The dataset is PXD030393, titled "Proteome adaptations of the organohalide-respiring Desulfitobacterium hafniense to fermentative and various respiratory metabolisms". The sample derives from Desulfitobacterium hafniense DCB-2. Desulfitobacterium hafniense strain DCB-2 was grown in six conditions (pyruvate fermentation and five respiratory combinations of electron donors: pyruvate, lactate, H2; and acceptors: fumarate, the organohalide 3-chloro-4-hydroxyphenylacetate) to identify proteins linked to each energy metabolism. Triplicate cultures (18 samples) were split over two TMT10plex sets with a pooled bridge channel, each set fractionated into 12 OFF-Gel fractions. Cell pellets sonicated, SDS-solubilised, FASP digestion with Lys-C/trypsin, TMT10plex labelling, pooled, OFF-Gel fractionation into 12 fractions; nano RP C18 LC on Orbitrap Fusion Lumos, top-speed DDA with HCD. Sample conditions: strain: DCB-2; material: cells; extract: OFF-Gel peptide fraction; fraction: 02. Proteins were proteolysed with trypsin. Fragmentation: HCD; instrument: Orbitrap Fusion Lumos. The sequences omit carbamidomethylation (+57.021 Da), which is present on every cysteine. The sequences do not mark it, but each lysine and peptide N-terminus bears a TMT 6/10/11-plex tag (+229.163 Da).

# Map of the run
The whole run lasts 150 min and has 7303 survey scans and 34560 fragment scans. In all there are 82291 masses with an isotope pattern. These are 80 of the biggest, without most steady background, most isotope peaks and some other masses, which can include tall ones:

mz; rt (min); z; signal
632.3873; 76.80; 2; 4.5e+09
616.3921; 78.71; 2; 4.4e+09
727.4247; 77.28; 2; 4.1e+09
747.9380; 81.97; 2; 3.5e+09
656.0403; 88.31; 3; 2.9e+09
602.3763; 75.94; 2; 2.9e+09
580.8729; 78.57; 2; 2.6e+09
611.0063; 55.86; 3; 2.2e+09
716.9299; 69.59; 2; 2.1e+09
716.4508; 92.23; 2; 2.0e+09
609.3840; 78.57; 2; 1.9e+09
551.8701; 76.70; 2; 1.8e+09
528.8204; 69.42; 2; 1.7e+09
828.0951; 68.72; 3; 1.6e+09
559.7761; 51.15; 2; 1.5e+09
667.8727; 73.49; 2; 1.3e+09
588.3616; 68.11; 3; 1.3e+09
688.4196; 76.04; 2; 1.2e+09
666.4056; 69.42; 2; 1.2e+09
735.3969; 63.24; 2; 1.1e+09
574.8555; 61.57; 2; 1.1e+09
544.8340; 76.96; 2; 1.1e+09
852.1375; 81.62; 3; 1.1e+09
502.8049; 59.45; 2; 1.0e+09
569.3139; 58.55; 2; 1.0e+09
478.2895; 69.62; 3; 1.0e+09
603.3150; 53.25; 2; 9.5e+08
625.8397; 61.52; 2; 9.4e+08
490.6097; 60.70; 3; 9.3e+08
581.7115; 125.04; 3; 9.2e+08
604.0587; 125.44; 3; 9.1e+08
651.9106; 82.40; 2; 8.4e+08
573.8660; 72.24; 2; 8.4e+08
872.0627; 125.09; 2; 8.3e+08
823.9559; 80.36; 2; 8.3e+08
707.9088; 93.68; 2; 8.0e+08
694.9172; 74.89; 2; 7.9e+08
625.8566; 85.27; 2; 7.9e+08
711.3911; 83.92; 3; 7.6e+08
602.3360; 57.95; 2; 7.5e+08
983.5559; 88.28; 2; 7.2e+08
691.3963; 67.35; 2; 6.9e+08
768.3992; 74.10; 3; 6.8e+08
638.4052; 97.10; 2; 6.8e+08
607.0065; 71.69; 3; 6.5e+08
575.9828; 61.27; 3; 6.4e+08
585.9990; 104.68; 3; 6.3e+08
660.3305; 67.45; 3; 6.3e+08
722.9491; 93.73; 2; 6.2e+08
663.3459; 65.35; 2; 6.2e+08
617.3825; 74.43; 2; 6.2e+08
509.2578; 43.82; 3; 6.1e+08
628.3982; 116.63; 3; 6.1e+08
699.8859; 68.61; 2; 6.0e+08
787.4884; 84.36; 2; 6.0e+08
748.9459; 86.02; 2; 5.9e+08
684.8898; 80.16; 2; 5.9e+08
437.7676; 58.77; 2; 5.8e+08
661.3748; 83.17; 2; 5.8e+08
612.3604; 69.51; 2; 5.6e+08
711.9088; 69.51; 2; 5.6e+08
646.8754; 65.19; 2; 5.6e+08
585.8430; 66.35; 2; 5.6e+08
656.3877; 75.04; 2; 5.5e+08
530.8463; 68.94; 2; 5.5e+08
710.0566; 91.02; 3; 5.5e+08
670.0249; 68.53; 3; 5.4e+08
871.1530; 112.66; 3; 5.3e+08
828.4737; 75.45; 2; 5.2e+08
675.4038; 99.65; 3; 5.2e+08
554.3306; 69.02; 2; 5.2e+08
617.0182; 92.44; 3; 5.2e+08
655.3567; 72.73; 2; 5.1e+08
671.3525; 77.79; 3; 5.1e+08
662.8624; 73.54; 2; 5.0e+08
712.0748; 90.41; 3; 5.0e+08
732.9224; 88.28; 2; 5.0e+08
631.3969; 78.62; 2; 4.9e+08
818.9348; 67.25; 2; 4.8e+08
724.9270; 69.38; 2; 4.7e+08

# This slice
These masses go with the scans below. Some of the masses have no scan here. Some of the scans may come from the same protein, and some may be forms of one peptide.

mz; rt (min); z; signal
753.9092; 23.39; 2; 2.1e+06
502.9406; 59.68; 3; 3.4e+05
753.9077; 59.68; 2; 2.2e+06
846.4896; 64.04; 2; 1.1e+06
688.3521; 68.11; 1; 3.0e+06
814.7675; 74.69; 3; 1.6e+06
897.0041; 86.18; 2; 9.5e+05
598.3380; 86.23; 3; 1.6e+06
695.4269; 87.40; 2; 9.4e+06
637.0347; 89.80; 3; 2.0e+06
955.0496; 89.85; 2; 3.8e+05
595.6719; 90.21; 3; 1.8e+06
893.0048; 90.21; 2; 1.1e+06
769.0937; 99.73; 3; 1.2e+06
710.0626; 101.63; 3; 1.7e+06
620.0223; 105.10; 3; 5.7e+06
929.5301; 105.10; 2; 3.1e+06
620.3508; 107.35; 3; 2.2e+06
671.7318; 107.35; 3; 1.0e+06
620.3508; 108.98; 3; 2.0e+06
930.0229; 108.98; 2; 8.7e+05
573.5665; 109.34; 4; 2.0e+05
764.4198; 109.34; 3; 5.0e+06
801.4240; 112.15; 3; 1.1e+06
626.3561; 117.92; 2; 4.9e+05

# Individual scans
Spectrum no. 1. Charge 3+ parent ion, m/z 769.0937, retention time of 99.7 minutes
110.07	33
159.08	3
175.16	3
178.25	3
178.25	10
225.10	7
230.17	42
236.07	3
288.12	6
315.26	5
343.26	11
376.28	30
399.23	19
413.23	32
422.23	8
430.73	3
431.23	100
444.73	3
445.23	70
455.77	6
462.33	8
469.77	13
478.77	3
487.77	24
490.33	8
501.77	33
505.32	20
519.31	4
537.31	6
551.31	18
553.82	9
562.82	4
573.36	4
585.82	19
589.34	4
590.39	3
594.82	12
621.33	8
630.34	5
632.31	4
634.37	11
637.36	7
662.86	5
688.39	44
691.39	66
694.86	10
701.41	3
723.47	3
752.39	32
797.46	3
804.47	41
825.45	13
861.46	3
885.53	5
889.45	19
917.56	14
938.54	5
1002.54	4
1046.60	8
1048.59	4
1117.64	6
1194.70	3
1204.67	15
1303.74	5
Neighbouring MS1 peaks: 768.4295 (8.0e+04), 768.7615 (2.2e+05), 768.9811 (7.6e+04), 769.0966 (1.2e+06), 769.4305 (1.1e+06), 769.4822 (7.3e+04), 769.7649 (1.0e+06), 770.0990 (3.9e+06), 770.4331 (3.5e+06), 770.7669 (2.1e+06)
Marked peaks:
376.28: y1 +K
505.32: y2 +E
634.37: y3 +E
691.39: y4 +G
804.47: y5 +I
917.56: y6 +I
1046.60: y7 +E
1117.64: y8 +A
1204.67: y9 +S
1303.74: y10 +V
343.26: b1 +L
490.33: b2 +F
637.36: b3 +M(+15.99)
752.39: b4 +D
889.45: b5 +H
445.23: b5²⁺
1002.54: b6 +L
501.77: b6²⁺
551.31: b7²⁺ +V
594.82: b8²⁺ +S
630.34: b9²⁺ +A
694.86: b10²⁺ +E
573.36: b3-CH4SO
688.39: b4-CH4SO
825.45: b5-CH4SO
938.54: b6-CH4SO
585.82: b8-H2O²⁺
621.33: b9-H2O²⁺
315.26: a1
462.33: a2
861.46: a5
159.08: internal SA
288.12: internal SAE
110.07: H immonium
230.17: whole tag
Likeliest peptide: LFM(+15.99)DHLVSAEIIGEEK
Assignment confidence: almost certain, 99%
Source protein: Prokaryotic membrane lipoprotein lipid attachment site profile (Dhaf_3681, B8FR11)

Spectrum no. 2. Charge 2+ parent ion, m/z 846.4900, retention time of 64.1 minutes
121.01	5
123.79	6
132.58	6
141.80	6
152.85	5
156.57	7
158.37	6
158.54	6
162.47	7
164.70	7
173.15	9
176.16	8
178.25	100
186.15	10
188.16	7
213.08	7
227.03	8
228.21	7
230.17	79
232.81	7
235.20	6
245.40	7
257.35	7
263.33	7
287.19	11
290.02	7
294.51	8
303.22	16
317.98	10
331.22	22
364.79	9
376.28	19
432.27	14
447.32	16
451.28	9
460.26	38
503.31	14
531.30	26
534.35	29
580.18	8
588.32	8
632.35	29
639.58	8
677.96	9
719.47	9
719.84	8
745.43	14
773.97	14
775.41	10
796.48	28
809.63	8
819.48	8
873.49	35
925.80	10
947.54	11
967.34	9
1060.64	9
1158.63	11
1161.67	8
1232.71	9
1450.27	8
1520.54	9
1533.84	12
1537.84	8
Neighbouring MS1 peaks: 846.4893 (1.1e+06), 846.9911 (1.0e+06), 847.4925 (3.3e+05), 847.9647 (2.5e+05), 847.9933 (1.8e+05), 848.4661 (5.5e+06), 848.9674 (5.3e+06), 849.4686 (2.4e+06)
Marked peaks: none
Likeliest peptide: no reliable match

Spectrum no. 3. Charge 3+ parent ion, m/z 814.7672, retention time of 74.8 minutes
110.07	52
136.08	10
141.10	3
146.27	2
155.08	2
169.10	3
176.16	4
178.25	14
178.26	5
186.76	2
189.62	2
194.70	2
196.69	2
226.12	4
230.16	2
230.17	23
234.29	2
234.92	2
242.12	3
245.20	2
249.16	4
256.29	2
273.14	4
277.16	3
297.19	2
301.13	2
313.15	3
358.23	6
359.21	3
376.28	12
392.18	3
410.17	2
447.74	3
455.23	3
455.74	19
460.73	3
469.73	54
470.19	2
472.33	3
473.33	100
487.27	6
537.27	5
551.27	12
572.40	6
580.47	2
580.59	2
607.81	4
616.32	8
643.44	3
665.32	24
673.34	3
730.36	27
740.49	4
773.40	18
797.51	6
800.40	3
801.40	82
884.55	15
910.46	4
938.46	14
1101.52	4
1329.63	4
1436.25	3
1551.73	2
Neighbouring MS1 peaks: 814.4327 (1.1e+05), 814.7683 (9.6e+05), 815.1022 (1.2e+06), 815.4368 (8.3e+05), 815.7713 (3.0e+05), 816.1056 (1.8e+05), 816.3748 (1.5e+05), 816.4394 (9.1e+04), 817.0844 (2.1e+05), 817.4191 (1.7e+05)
Marked peaks: none
Likeliest peptide: not identified

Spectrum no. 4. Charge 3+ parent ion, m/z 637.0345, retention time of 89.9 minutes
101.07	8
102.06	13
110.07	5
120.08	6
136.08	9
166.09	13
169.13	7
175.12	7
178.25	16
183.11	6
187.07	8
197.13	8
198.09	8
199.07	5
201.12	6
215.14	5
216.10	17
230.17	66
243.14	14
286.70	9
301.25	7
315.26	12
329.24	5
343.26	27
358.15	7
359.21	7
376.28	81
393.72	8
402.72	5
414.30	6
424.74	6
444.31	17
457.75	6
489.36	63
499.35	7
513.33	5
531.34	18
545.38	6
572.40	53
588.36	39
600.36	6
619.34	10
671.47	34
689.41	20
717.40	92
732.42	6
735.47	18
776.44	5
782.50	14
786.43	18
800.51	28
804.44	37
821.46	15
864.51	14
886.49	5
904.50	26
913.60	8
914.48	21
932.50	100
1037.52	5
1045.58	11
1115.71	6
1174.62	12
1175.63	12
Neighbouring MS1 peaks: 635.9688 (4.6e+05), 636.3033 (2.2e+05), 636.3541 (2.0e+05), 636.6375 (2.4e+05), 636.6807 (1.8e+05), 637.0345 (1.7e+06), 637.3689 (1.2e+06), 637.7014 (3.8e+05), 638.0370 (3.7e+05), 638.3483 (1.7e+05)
Marked peaks:
376.28: y1 +K
489.36: y2 +L
735.47: y4 +VM(+15.99)
864.51: y5 +E
343.26: b1 +I
444.31: b2 +T
531.34: b3 +S
588.36: b4 +G
717.40: b5 +E
804.44: b6 +S
932.50: b7 +Q
1045.58: b8 +I
1174.62: b9 +E
572.40: y3-CH4SO
671.47: y4-CH4SO
800.51: y5-CH4SO
913.60: y6-CH4SO
513.33: b3-H2O
786.43: b6-H2O
914.48: b7-H2O
315.26: a1
689.41: a5
776.44: a6
904.50: a7
187.07: internal GE
198.09: internal SQ-H2O
215.14: internal IE-CO
216.10: internal SQ
243.14: internal IE
101.07: Q immonium
102.06: E immonium
230.17: whole tag
1175.63: b9 13C
Likeliest peptide: ITSGESQIEVM(+15.99)LK
Assignment confidence: almost certain, 99%
Source protein: Ribosomal protein L7Ae/L30e/S12e/Gadd45 (Dhaf_3677, B8FR07)

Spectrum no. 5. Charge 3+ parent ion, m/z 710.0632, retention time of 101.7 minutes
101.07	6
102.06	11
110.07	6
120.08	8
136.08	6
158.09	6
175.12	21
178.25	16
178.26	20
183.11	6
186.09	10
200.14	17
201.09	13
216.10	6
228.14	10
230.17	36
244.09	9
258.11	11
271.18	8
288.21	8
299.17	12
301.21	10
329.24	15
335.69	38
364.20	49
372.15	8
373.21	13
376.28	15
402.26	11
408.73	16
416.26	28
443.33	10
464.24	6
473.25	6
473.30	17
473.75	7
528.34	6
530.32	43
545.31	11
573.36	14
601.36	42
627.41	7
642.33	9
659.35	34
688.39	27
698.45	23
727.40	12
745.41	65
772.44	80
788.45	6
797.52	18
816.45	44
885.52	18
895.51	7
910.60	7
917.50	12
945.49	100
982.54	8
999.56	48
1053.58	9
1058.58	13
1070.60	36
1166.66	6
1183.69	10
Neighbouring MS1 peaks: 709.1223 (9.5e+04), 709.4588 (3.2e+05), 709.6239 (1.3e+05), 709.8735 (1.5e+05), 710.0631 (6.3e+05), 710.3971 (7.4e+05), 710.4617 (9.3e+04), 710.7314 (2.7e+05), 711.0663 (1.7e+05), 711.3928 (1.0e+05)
Marked peaks:
175.12: y1 +R
288.21: y2 +L
416.26: y4 +GA
545.31: y5 +E
659.35: y6 +N
772.44: y7 +I
885.52: y8 +I
999.56: y9 +N
1070.60: y10 +A
1183.69: y11 +L
301.21: b1 +A
402.26: b2 +T
473.30: b3 +A
530.32: b4 +G
601.36: b5 +A
688.39: b6 +S
745.41: b7 +G
816.45: b8 +A
945.49: b9 +E
1058.58: b10 +L
158.09: y1-NH3
271.18: y2-NH3
642.33: y6-NH3
982.54: y9-NH3
1053.58: y10-NH3
1166.66: y11-NH3
727.40: b7-H2O
573.36: a5
788.45: a8
917.50: a9
186.09: internal AN
200.14: internal NI-CO
201.09: internal AE
216.10: internal GAS
228.14: internal NI
244.09: internal NE
258.11: internal GAE
299.17: internal LAN
372.15: internal NEGA
102.06: E immonium
230.17: whole tag
Likeliest peptide: ATAGASGAELANIINEGALR
Assignment confidence: almost certain, 99%
Source protein: ATP-dependent zinc metalloprotease FtsH (ftsH, B8G231)

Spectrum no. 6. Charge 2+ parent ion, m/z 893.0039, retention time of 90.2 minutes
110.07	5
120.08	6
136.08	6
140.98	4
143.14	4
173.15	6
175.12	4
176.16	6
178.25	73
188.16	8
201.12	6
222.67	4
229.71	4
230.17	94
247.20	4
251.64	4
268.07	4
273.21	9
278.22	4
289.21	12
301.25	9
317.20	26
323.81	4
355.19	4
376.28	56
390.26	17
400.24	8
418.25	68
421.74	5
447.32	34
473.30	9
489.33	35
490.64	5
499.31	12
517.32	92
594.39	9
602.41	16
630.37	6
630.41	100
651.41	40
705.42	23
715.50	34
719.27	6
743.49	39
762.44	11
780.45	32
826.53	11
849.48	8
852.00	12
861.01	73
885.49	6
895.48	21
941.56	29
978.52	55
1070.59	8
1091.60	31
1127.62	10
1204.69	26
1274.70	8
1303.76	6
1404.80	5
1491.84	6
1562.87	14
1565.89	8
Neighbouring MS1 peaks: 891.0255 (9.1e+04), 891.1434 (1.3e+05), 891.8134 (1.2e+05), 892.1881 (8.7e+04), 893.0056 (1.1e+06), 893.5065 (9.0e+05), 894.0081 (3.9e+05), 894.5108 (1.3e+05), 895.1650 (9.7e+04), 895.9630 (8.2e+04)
Marked peaks:
376.28: y1 +K
447.32: y2 +A
594.39: y3 +F
651.41: y4 +G
780.45: y5 +E
895.48: y6 +D
317.20: b1 +S
418.25: b2 +T
517.32: b3 +V
630.41: b4 +L
743.49: b5 +I
762.44: y5-H2O
978.52: y7-CH4SO
1091.60: y8-CH4SO
1204.69: y9-CH4SO
1303.76: y10-CH4SO
1404.80: y11-CH4SO
400.24: b2-H2O
499.31: b3-H2O
826.53: b6-CH4SO
941.56: b7-CH4SO
1127.62: b9-CH4SO
1274.70: b10-CH4SO
289.21: a1
390.26: a2
489.33: a3
602.41: a4
715.50: a5
861.01: p-CH4SO²⁺
201.12: internal TV
120.08: F immonium
230.17: whole tag
Likeliest peptide: STVLIM(+15.99)DEGFAK
Assignment confidence: almost certain, 99%
Source protein: Ribosomal protein L7Ae/L30e/S12e/Gadd45 (Dhaf_3677, B8FR07)

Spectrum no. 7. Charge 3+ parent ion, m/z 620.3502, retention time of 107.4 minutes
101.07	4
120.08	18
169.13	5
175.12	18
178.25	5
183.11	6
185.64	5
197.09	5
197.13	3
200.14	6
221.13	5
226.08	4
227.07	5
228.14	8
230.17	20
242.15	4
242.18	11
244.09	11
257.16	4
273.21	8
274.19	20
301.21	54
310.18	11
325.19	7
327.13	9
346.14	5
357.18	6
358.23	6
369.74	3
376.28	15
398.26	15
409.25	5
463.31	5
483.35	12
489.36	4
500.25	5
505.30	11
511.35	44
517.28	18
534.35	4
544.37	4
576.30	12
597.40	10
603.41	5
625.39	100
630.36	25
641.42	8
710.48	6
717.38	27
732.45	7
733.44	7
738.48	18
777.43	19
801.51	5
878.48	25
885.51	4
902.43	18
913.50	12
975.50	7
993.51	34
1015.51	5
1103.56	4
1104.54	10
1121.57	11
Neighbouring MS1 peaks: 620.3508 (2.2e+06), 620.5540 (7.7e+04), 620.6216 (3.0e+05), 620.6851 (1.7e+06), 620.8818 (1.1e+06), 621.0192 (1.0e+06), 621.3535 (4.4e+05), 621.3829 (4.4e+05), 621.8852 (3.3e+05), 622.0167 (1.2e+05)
Marked peaks:
175.12: y1 +R
274.19: y2 +V
517.28: y4 +NQ(+0.98)
630.36: y5 +L
777.43: y6 +F
878.48: y7 +T
993.51: y8 +D
1121.57: y9 +Q
301.21: b1 +A
398.26: b2 +P
511.35: b3 +I
625.39: b4 +N
738.48: b5 +L
257.16: y2-NH3
500.25: y4-NH3
975.50: y8-H2O
1103.56: y9-H2O
1104.54: y9-NH3
273.21: a1
483.35: a3
597.40: a4
710.48: a5
200.14: internal IN-CO
228.14: internal IN
242.15: internal LQ
244.09: internal QD
325.19: internal PIN
357.18: internal LQD
101.07: Q immonium
120.08: F immonium
230.17: whole tag
Likeliest peptide: APINLQDTFLNQ(+0.98)VR
Assignment confidence: highly likely, 90%
Close rivals: APINLQDTFLN(+0.98)QVR [less likely, 10%]
Localization is not certain.
Source protein: RNA-binding protein Hfq (hfq, B8FWE3)

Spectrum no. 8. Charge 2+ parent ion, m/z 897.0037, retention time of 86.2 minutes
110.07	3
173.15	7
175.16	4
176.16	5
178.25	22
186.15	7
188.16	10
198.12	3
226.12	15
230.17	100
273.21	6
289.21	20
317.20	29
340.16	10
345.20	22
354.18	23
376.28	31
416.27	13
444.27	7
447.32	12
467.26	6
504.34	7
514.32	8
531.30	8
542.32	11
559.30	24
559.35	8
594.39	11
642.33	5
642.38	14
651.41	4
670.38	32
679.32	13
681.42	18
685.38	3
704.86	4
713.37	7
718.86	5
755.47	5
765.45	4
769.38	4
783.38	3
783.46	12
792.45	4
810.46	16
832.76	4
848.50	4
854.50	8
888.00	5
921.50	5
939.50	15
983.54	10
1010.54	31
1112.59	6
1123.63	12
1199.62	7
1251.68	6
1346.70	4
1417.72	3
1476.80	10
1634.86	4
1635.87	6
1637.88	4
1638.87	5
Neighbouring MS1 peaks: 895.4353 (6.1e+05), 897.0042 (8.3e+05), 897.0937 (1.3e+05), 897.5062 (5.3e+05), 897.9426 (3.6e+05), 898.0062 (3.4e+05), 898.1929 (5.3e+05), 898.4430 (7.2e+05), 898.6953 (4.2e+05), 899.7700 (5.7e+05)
Marked peaks:
376.28: y1 +K
447.32: y2 +A
594.39: y3 +F
681.42: y4 +S
810.46: y5 +E
939.50: y6 +E
1010.54: y7 +A
1123.63: y8 +I
1251.68: y9 +Q
1476.80: y11 +PQ
317.20: b1 +S
542.32: b3 +PQ
670.38: b4 +Q
783.46: b5 +I
854.50: b6 +A
983.54: b7 +E
1112.59: b8 +E
1199.62: b9 +S
1346.70: b10 +F
1417.72: b11 +A
792.45: y5-H2O
921.50: y6-H2O
765.45: b5-H2O
289.21: a1
514.32: a3
642.38: a4
755.47: a5
888.00: p-H2O²⁺
198.12: internal PQ-CO
226.12: internal PQ
354.18: internal PQQ
467.26: internal PQQI
230.17: whole tag
Likeliest peptide: SPQQIAEESFAK
Assignment confidence: almost certain, 99%
Source protein: Prokaryotic membrane lipoprotein lipid attachment site profile (Dhaf_3681, B8FR11)

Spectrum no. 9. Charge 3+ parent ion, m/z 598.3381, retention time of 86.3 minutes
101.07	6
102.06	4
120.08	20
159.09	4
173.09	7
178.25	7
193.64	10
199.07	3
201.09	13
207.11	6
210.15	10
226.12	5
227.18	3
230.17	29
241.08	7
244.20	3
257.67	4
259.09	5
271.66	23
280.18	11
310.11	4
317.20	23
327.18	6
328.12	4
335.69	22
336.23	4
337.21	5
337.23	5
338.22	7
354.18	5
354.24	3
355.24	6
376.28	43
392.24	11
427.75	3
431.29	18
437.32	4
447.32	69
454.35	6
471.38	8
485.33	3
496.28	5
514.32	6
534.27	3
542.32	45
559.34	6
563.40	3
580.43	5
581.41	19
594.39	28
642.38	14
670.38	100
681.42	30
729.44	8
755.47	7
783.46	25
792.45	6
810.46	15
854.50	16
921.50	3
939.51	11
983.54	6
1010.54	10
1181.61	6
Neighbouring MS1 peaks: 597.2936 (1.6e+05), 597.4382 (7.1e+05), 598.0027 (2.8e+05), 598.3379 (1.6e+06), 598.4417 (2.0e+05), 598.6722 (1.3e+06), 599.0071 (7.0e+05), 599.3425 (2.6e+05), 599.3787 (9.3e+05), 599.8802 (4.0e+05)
Same neutral mass as scan 8, at another charge and at about the same time. The peaks in common include scan 8's b7, y1, y2, y3, y4, y5, y6 and y7.
Marked peaks:
376.28: y1 +K
447.32: y2 +A
594.39: y3 +F
681.42: y4 +S
810.46: y5 +E
939.51: y6 +E
1010.54: y7 +A
317.20: b1 +S
542.32: b3 +PQ
670.38: b4 +Q
783.46: b5 +I
854.50: b6 +A
983.54: b7 +E
792.45: y5-H2O
921.50: y6-H2O
1181.61: b9-H2O
514.32: a3
642.38: a4
755.47: a5
173.09: internal AE-CO
201.09: internal AE
226.12: internal PQ
241.08: internal EE-H2O
259.09: internal EE
354.18: internal PQQ
101.07: Q immonium
102.06: E immonium
120.08: F immonium
230.17: whole tag
Likeliest peptide: SPQQIAEESFAK
Assignment confidence: almost certain, 99%
Source protein: Prokaryotic membrane lipoprotein lipid attachment site profile (Dhaf_3681, B8FR11)

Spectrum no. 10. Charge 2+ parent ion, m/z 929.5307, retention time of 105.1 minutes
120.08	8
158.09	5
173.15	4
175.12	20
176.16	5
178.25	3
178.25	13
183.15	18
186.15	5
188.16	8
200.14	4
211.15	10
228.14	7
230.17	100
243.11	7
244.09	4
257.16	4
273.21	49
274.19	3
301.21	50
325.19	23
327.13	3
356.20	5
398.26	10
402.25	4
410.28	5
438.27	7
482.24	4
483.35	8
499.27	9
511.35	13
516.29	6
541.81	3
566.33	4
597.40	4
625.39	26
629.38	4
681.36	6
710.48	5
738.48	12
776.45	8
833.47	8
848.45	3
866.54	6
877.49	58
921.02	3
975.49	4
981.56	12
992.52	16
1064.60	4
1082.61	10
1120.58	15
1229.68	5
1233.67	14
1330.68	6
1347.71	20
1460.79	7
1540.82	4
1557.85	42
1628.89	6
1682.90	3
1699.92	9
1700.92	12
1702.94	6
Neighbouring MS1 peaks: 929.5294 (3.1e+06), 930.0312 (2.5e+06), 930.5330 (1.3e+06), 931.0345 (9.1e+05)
Relative to scan 7, the neutral mass is about 0.98 Da lighter. Shared peaks include scan 7's b1, b2, b3, b4, b5, y1 and y2. Moved by the same mass: that scan's y4 to 516.29, y5 to 629.38, y6 to 776.45, y7 to 877.49, y8 to 992.52.
Marked peaks:
175.12: y1 +R
274.19: y2 +V
402.25: y3 +Q
516.29: y4 +N
629.38: y5 +L
776.45: y6 +F
877.49: y7 +T
992.52: y8 +D
1120.58: y9 +Q
1233.67: y10 +L
1347.71: y11 +N
1460.79: y12 +I
1557.85: y13 +P
301.21: b1 +A
398.26: b2 +P
511.35: b3 +I
625.39: b4 +N
738.48: b5 +L
866.54: b6 +Q
981.56: b7 +D
1082.61: b8 +T
1229.68: b9 +F
158.09: y1-NH3
257.16: y2-NH3
499.27: y4-NH3
975.49: y8-NH3
1330.68: y11-NH3
1540.82: y13-NH3
1064.60: b8-H2O
273.21: a1
483.35: a3
597.40: a4
710.48: a5
921.02: p-NH3²⁺
183.15: internal PI-CO
200.14: internal IN-CO
211.15: internal PI
228.14: internal IN
243.11: internal NQ
244.09: internal QD
325.19: internal PIN
356.20: internal NLQ
438.27: internal PINL
566.33: internal PINLQ
681.36: internal PINLQD
120.08: F immonium
230.17: whole tag
Likeliest peptide: APINLQDTFLNQVR
Assignment confidence: almost certain, 99%
Source protein: RNA-binding protein Hfq (hfq, B8FWE3)

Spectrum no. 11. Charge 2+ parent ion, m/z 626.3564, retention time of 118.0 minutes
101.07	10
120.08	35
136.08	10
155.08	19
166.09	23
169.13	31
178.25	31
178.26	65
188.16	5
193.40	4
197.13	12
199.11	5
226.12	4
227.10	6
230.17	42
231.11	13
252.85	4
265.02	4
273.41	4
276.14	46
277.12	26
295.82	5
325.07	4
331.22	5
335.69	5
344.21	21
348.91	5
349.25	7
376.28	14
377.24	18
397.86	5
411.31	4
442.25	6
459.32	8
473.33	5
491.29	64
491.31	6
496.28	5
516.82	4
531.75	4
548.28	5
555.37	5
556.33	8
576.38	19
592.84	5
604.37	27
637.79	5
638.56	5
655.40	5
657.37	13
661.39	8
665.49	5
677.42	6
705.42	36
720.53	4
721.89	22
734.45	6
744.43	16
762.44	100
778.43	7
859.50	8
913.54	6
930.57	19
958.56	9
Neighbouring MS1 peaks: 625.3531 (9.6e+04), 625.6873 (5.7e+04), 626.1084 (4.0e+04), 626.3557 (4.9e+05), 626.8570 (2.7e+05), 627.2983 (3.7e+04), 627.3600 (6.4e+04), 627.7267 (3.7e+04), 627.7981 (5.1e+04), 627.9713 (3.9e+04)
Marked peaks: none
Likeliest peptide: unknown

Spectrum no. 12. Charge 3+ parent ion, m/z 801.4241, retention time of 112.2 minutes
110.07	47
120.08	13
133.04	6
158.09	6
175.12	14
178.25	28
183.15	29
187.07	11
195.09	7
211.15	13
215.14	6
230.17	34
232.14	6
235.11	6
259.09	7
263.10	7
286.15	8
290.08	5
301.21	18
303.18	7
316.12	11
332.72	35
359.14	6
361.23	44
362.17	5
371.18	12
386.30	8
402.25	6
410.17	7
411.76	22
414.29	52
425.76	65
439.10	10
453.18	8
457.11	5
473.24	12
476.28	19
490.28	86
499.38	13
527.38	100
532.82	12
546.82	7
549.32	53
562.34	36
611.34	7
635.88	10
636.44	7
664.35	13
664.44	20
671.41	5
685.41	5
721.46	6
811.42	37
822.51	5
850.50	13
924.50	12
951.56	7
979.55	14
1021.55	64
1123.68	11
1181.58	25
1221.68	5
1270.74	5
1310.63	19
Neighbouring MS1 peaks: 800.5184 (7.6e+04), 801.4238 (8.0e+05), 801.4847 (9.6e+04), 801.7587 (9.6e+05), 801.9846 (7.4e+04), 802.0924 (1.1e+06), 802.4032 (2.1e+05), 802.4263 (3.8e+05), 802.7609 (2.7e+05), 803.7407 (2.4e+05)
Marked peaks:
175.12: y1 +R
232.14: y2 +G
303.18: y3 +A
402.25: y4 +V
549.32: y5 +F
664.35: y6 +D
811.42: y7 +F
924.50: y8 +I
1021.55: y9 +P
1181.58: y10 +C
1310.63: y11 +E
301.21: b1 +A
414.29: b2 +L
527.38: b3 +I
664.44: b4 +H
332.72: b4²⁺
721.46: b5 +G
361.23: b5²⁺
850.50: b6 +E
425.76: b6²⁺
979.55: b7 +E
490.28: b7²⁺
546.82: b8²⁺ +I
1221.68: b9 +E
611.34: b9²⁺
158.09: y1-NH3
286.15: y3-NH3
386.30: a2
499.38: a3
636.44: a4
822.51: a6
951.56: a7
183.15: internal PI-CO
187.07: internal GE
195.09: internal HG
211.15: internal PI
235.11: internal FD-CO
259.09: internal EE
263.10: internal FD
290.08: internal EC
316.12: internal GEE
362.17: internal DFV
371.18: internal CPI
410.17: internal FDF
453.18: internal HGEE
473.24: internal PIFD
110.07: H immonium
120.08: F immonium
133.04: C(cam) immonium
230.17: whole tag
Likeliest peptide: ALIHGEEIECPIFDFVAGR
Assignment confidence: almost certain, 99%
Source protein: Phosphoribulokinase/uridine kinase (Dhaf_3054, B8G016)

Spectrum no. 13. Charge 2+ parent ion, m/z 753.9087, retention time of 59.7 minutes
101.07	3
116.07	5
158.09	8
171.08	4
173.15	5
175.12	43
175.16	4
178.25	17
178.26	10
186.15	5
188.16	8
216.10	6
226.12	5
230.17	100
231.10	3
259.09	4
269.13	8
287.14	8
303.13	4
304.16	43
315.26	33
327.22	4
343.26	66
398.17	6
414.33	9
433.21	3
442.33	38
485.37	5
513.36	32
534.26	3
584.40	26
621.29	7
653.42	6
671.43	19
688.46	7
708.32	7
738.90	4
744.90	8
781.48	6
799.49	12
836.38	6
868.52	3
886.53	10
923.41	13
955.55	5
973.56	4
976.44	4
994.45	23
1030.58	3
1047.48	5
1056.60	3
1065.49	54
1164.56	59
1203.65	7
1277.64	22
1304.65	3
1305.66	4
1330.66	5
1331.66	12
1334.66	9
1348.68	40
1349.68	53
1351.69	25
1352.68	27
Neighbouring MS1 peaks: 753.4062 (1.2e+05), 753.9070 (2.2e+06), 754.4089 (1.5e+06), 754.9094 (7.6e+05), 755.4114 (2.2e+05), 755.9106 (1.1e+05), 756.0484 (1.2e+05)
Marked peaks:
175.12: y1 +R
304.16: y2 +E
433.21: y3 +E
534.26: y4 +T
621.29: y5 +S
708.32: y6 +S
836.38: y7 +Q
923.41: y8 +S
994.45: y9 +A
1065.49: y10 +A
1164.56: y11 +V
343.26: b1 +L
442.33: b2 +V
513.36: b3 +A
584.40: b4 +A
671.43: b5 +S
799.49: b6 +Q
886.53: b7 +S
973.56: b8 +S
1203.65: b10 +TE
158.09: y1-NH3
287.14: y2-NH3
976.44: y9-H2O
1047.48: y10-H2O
653.42: b5-H2O
781.48: b6-H2O
868.52: b7-H2O
955.55: b8-H2O
1056.60: b9-H2O
315.26: a1
414.33: a2
485.37: a3
744.90: p-H2O²⁺
216.10: internal SQ
231.10: internal TE
259.09: internal EE
303.13: internal SQS
101.07: Q immonium
230.17: whole tag
Likeliest peptide: LVAASQSSTEER
Assignment confidence: almost certain, 99%
Source protein: RNA-binding protein Hfq (hfq, B8FWE3)

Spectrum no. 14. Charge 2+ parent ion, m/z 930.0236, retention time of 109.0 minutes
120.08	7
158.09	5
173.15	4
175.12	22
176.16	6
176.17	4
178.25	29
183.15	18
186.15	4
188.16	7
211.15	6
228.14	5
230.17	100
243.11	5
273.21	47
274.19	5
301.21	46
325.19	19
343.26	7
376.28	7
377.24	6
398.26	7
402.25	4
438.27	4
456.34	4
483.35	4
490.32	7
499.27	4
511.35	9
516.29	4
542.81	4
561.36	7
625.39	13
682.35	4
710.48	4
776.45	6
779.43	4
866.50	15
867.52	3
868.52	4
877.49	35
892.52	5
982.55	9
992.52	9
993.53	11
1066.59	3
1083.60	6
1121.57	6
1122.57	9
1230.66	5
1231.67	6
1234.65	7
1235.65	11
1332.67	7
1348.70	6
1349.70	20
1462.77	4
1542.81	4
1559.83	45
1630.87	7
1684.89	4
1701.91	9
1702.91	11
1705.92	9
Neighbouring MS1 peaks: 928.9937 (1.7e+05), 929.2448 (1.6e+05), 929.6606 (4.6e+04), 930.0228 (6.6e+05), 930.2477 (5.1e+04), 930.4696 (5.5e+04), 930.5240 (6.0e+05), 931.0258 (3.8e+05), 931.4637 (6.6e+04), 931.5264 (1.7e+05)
Same neutral mass as scan 7, at another charge, but 2 min later. A modification may sit on another residue here, which would move the fragments between the two sites. Recurring here: that scan's b1, b2, b3, b4, y1, y2 and y9.
Marked peaks:
175.12: y1 +R
274.19: y2 +V
402.25: y3 +Q
516.29: y4 +N
776.45: y6 +FL
877.49: y7 +T
992.52: y8 +D
1121.57: y9 +Q(+0.98)
1234.65: y10 +L
1348.70: y11 +N
301.21: b1 +A
398.26: b2 +P
511.35: b3 +I
625.39: b4 +N
867.52: b6 +LQ(+0.98)
982.55: b7 +D
1083.60: b8 +T
1230.66: b9 +F
158.09: y1-NH3
499.27: y4-NH3
273.21: a1
483.35: a3
325.19: internal PIN
438.27: internal PINL
682.35: internal PINLQ(+0.98)D
120.08: F immonium
230.17: whole tag
1122.57: y9 13C
1231.67: b9 13C
Likeliest peptide: APINLQ(+0.98)DTFLNQVR
Assignment confidence: almost certain, 99%
Source protein: RNA-binding protein Hfq (hfq, B8FWE3)

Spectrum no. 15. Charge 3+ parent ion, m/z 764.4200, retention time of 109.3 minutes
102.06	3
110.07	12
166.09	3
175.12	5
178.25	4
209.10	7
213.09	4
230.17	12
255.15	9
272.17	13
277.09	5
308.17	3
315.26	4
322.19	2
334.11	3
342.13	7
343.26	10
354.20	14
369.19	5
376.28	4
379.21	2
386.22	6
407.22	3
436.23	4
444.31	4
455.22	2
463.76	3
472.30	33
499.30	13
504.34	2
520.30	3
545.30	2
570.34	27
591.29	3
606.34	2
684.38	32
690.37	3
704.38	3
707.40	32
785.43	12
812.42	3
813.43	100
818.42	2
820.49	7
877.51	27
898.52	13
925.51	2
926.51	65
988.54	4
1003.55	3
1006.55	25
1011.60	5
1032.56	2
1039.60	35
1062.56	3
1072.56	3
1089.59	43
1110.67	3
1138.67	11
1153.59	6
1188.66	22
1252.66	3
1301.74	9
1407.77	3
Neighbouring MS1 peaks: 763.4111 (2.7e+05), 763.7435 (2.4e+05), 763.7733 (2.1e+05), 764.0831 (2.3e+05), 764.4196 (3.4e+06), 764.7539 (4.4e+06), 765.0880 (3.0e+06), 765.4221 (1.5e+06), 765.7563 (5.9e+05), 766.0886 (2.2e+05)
Marked peaks:
175.12: y1 +R
272.17: y2 +P
386.22: y3 +N
499.30: y4 +L
570.34: y5 +A
707.40: y6 +H
354.20: y6²⁺
820.49: y7 +I
877.51: y8 +G
1006.55: y9 +E
1153.59: y10 +M(+15.99)
1252.66: y11 +V
343.26: b1 +L
472.30: b2 +E
684.38: b4 +PD
813.43: b5 +E
926.51: b6 +I
1039.60: b7 +L
1138.67: b8 +V
255.15: y2-NH3
369.19: y3-NH3
690.37: y6-NH3
988.54: y9-H2O
1089.59: y10-CH4SO
1188.66: y11-CH4SO
1301.74: y12-CH4SO
1407.77: b11-CH4SO
315.26: a1
444.31: a2
785.43: a5
898.52: a6
1011.60: a7
1110.67: a8
209.10: internal HA
213.09: internal PD
277.09: internal M(+15.99)E
308.17: internal GIH
322.19: internal IHA
334.11: internal M(+15.99)EG
342.13: internal EPD
379.21: internal GIHA
436.23: internal HALN
455.22: internal PDEI
102.06: E immonium
110.07: H immonium
230.17: whole tag
Likeliest peptide: LEPDEILVM(+15.99)EGIHALNPR
Assignment confidence: almost certain, 99%
Source protein: Phosphoribulokinase/uridine kinase (Dhaf_3054, B8G016)

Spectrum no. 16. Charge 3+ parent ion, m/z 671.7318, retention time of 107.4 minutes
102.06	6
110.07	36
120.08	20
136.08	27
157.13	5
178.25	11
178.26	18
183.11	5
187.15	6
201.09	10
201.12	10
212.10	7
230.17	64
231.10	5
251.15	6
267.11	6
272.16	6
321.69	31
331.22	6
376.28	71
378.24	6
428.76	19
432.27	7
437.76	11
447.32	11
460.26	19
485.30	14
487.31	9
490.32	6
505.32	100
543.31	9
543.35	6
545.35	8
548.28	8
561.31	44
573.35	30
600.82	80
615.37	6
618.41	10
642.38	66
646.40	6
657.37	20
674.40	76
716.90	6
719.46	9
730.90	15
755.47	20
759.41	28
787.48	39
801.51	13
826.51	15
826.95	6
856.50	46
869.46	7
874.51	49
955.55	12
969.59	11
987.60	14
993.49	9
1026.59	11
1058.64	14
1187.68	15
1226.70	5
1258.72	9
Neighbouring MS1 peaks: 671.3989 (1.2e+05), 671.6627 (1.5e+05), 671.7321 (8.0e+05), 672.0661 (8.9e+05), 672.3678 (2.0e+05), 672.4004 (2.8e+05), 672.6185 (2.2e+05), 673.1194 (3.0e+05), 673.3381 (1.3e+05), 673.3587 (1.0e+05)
Marked peaks:
376.28: y1 +K
505.32: y2 +E
642.38: y3 +H
321.69: y3²⁺
755.47: y4 +L
378.24: y4²⁺
826.51: y5 +A
955.55: y6 +E
1026.59: y7 +A
1226.70: y9 +SL
331.22: b1 +T
432.27: b2 +T
561.31: b3 +E
674.40: b4 +L
787.48: b5 +I
874.51: b6 +S
987.60: b7 +L
1058.64: b8 +A
1187.68: b9 +E
1258.72: b10 +A
487.31: y2-H2O
856.50: b6-H2O
969.59: b7-H2O
646.40: a4
183.11: internal IS-H2O
201.09: internal AE
201.12: internal IS
231.10: internal TE
251.15: internal LH
267.11: internal HE
272.16: internal SLA
102.06: E immonium
110.07: H immonium
230.17: whole tag
Likeliest peptide: TTELISLAEALHEK
Assignment confidence: almost certain, 99%
Source protein: Phosphoribulokinase/uridine kinase (Dhaf_3054, B8G016)

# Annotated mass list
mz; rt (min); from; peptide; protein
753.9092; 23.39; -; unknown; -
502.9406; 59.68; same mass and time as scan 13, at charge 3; LVAASQSSTEER; hfq
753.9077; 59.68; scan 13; LVAASQSSTEER; hfq
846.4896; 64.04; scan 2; unknown; -
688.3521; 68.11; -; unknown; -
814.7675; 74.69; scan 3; unknown; -
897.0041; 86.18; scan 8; SPQQIAEESFAK; Prokaryotic membrane lipoprotein lipid attachment site profile (B8FR11)
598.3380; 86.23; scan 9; SPQQIAEESFAK; Prokaryotic membrane lipoprotein lipid attachment site profile (B8FR11)
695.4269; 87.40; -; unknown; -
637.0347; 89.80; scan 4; ITSGESQIEVM(+15.99)LK; Ribosomal protein L7Ae/L30e/S12e/Gadd45 (B8FR07)
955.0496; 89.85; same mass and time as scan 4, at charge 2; ITSGESQIEVM(+15.99)LK; Ribosomal protein L7Ae/L30e/S12e/Gadd45 (B8FR07)
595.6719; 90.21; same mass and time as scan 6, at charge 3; STVLIM(+15.99)DEGFAK; Ribosomal protein L7Ae/L30e/S12e/Gadd45 (B8FR07)
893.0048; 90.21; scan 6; STVLIM(+15.99)DEGFAK; Ribosomal protein L7Ae/L30e/S12e/Gadd45 (B8FR07)
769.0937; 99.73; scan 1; LFM(+15.99)DHLVSAEIIGEEK; Prokaryotic membrane lipoprotein lipid attachment site profile (B8FR11)
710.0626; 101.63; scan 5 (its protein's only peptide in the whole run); ATAGASGAELANIINEGALR; ftsH (rests on one peptide)
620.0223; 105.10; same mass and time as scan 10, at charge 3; APINLQDTFLNQVR; hfq
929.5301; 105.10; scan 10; APINLQDTFLNQVR; hfq
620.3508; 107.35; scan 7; APINLQDTFLNQ(+0.98)VR (site uncertain); hfq
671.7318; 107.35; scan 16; TTELISLAEALHEK; Phosphoribulokinase/uridine kinase (B8G016)
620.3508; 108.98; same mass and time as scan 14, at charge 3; APINLQ(+0.98)DTFLNQVR; hfq
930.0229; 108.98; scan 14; APINLQ(+0.98)DTFLNQVR; hfq
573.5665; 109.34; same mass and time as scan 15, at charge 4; LEPDEILVM(+15.99)EGIHALNPR; Phosphoribulokinase/uridine kinase (B8G016)
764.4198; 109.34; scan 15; LEPDEILVM(+15.99)EGIHALNPR; Phosphoribulokinase/uridine kinase (B8G016)
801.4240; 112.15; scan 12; ALIHGEEIECPIFDFVAGR; Phosphoribulokinase/uridine kinase (B8G016)
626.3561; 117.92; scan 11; unknown; -

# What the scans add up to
- Scans 1, 8 and 9: 2 peptides of Prokaryotic membrane lipoprotein lipid attachment site profile (Dhaf_3681, B8FR11). These scans cover residues 33-44 and 147-162 of its 292 residues.
- Scans 4 and 6: 2 peptides of Ribosomal protein L7Ae/L30e/S12e/Gadd45 (Dhaf_3677, B8FR07). These scans cover residues 18-30 and 80-91 of its 98 residues.
- Scans 7, 10, 13 and 14: 2 peptides of RNA-binding protein Hfq (hfq, B8FWE3). These scans cover residues 4-17 and 72-83 of its 83 residues.
- Scans 12, 15 and 16: 3 peptides of Phosphoribulokinase/uridine kinase (Dhaf_3054, B8G016). These scans cover residues 170-183, 272-290 and 300-317 of its 462 residues.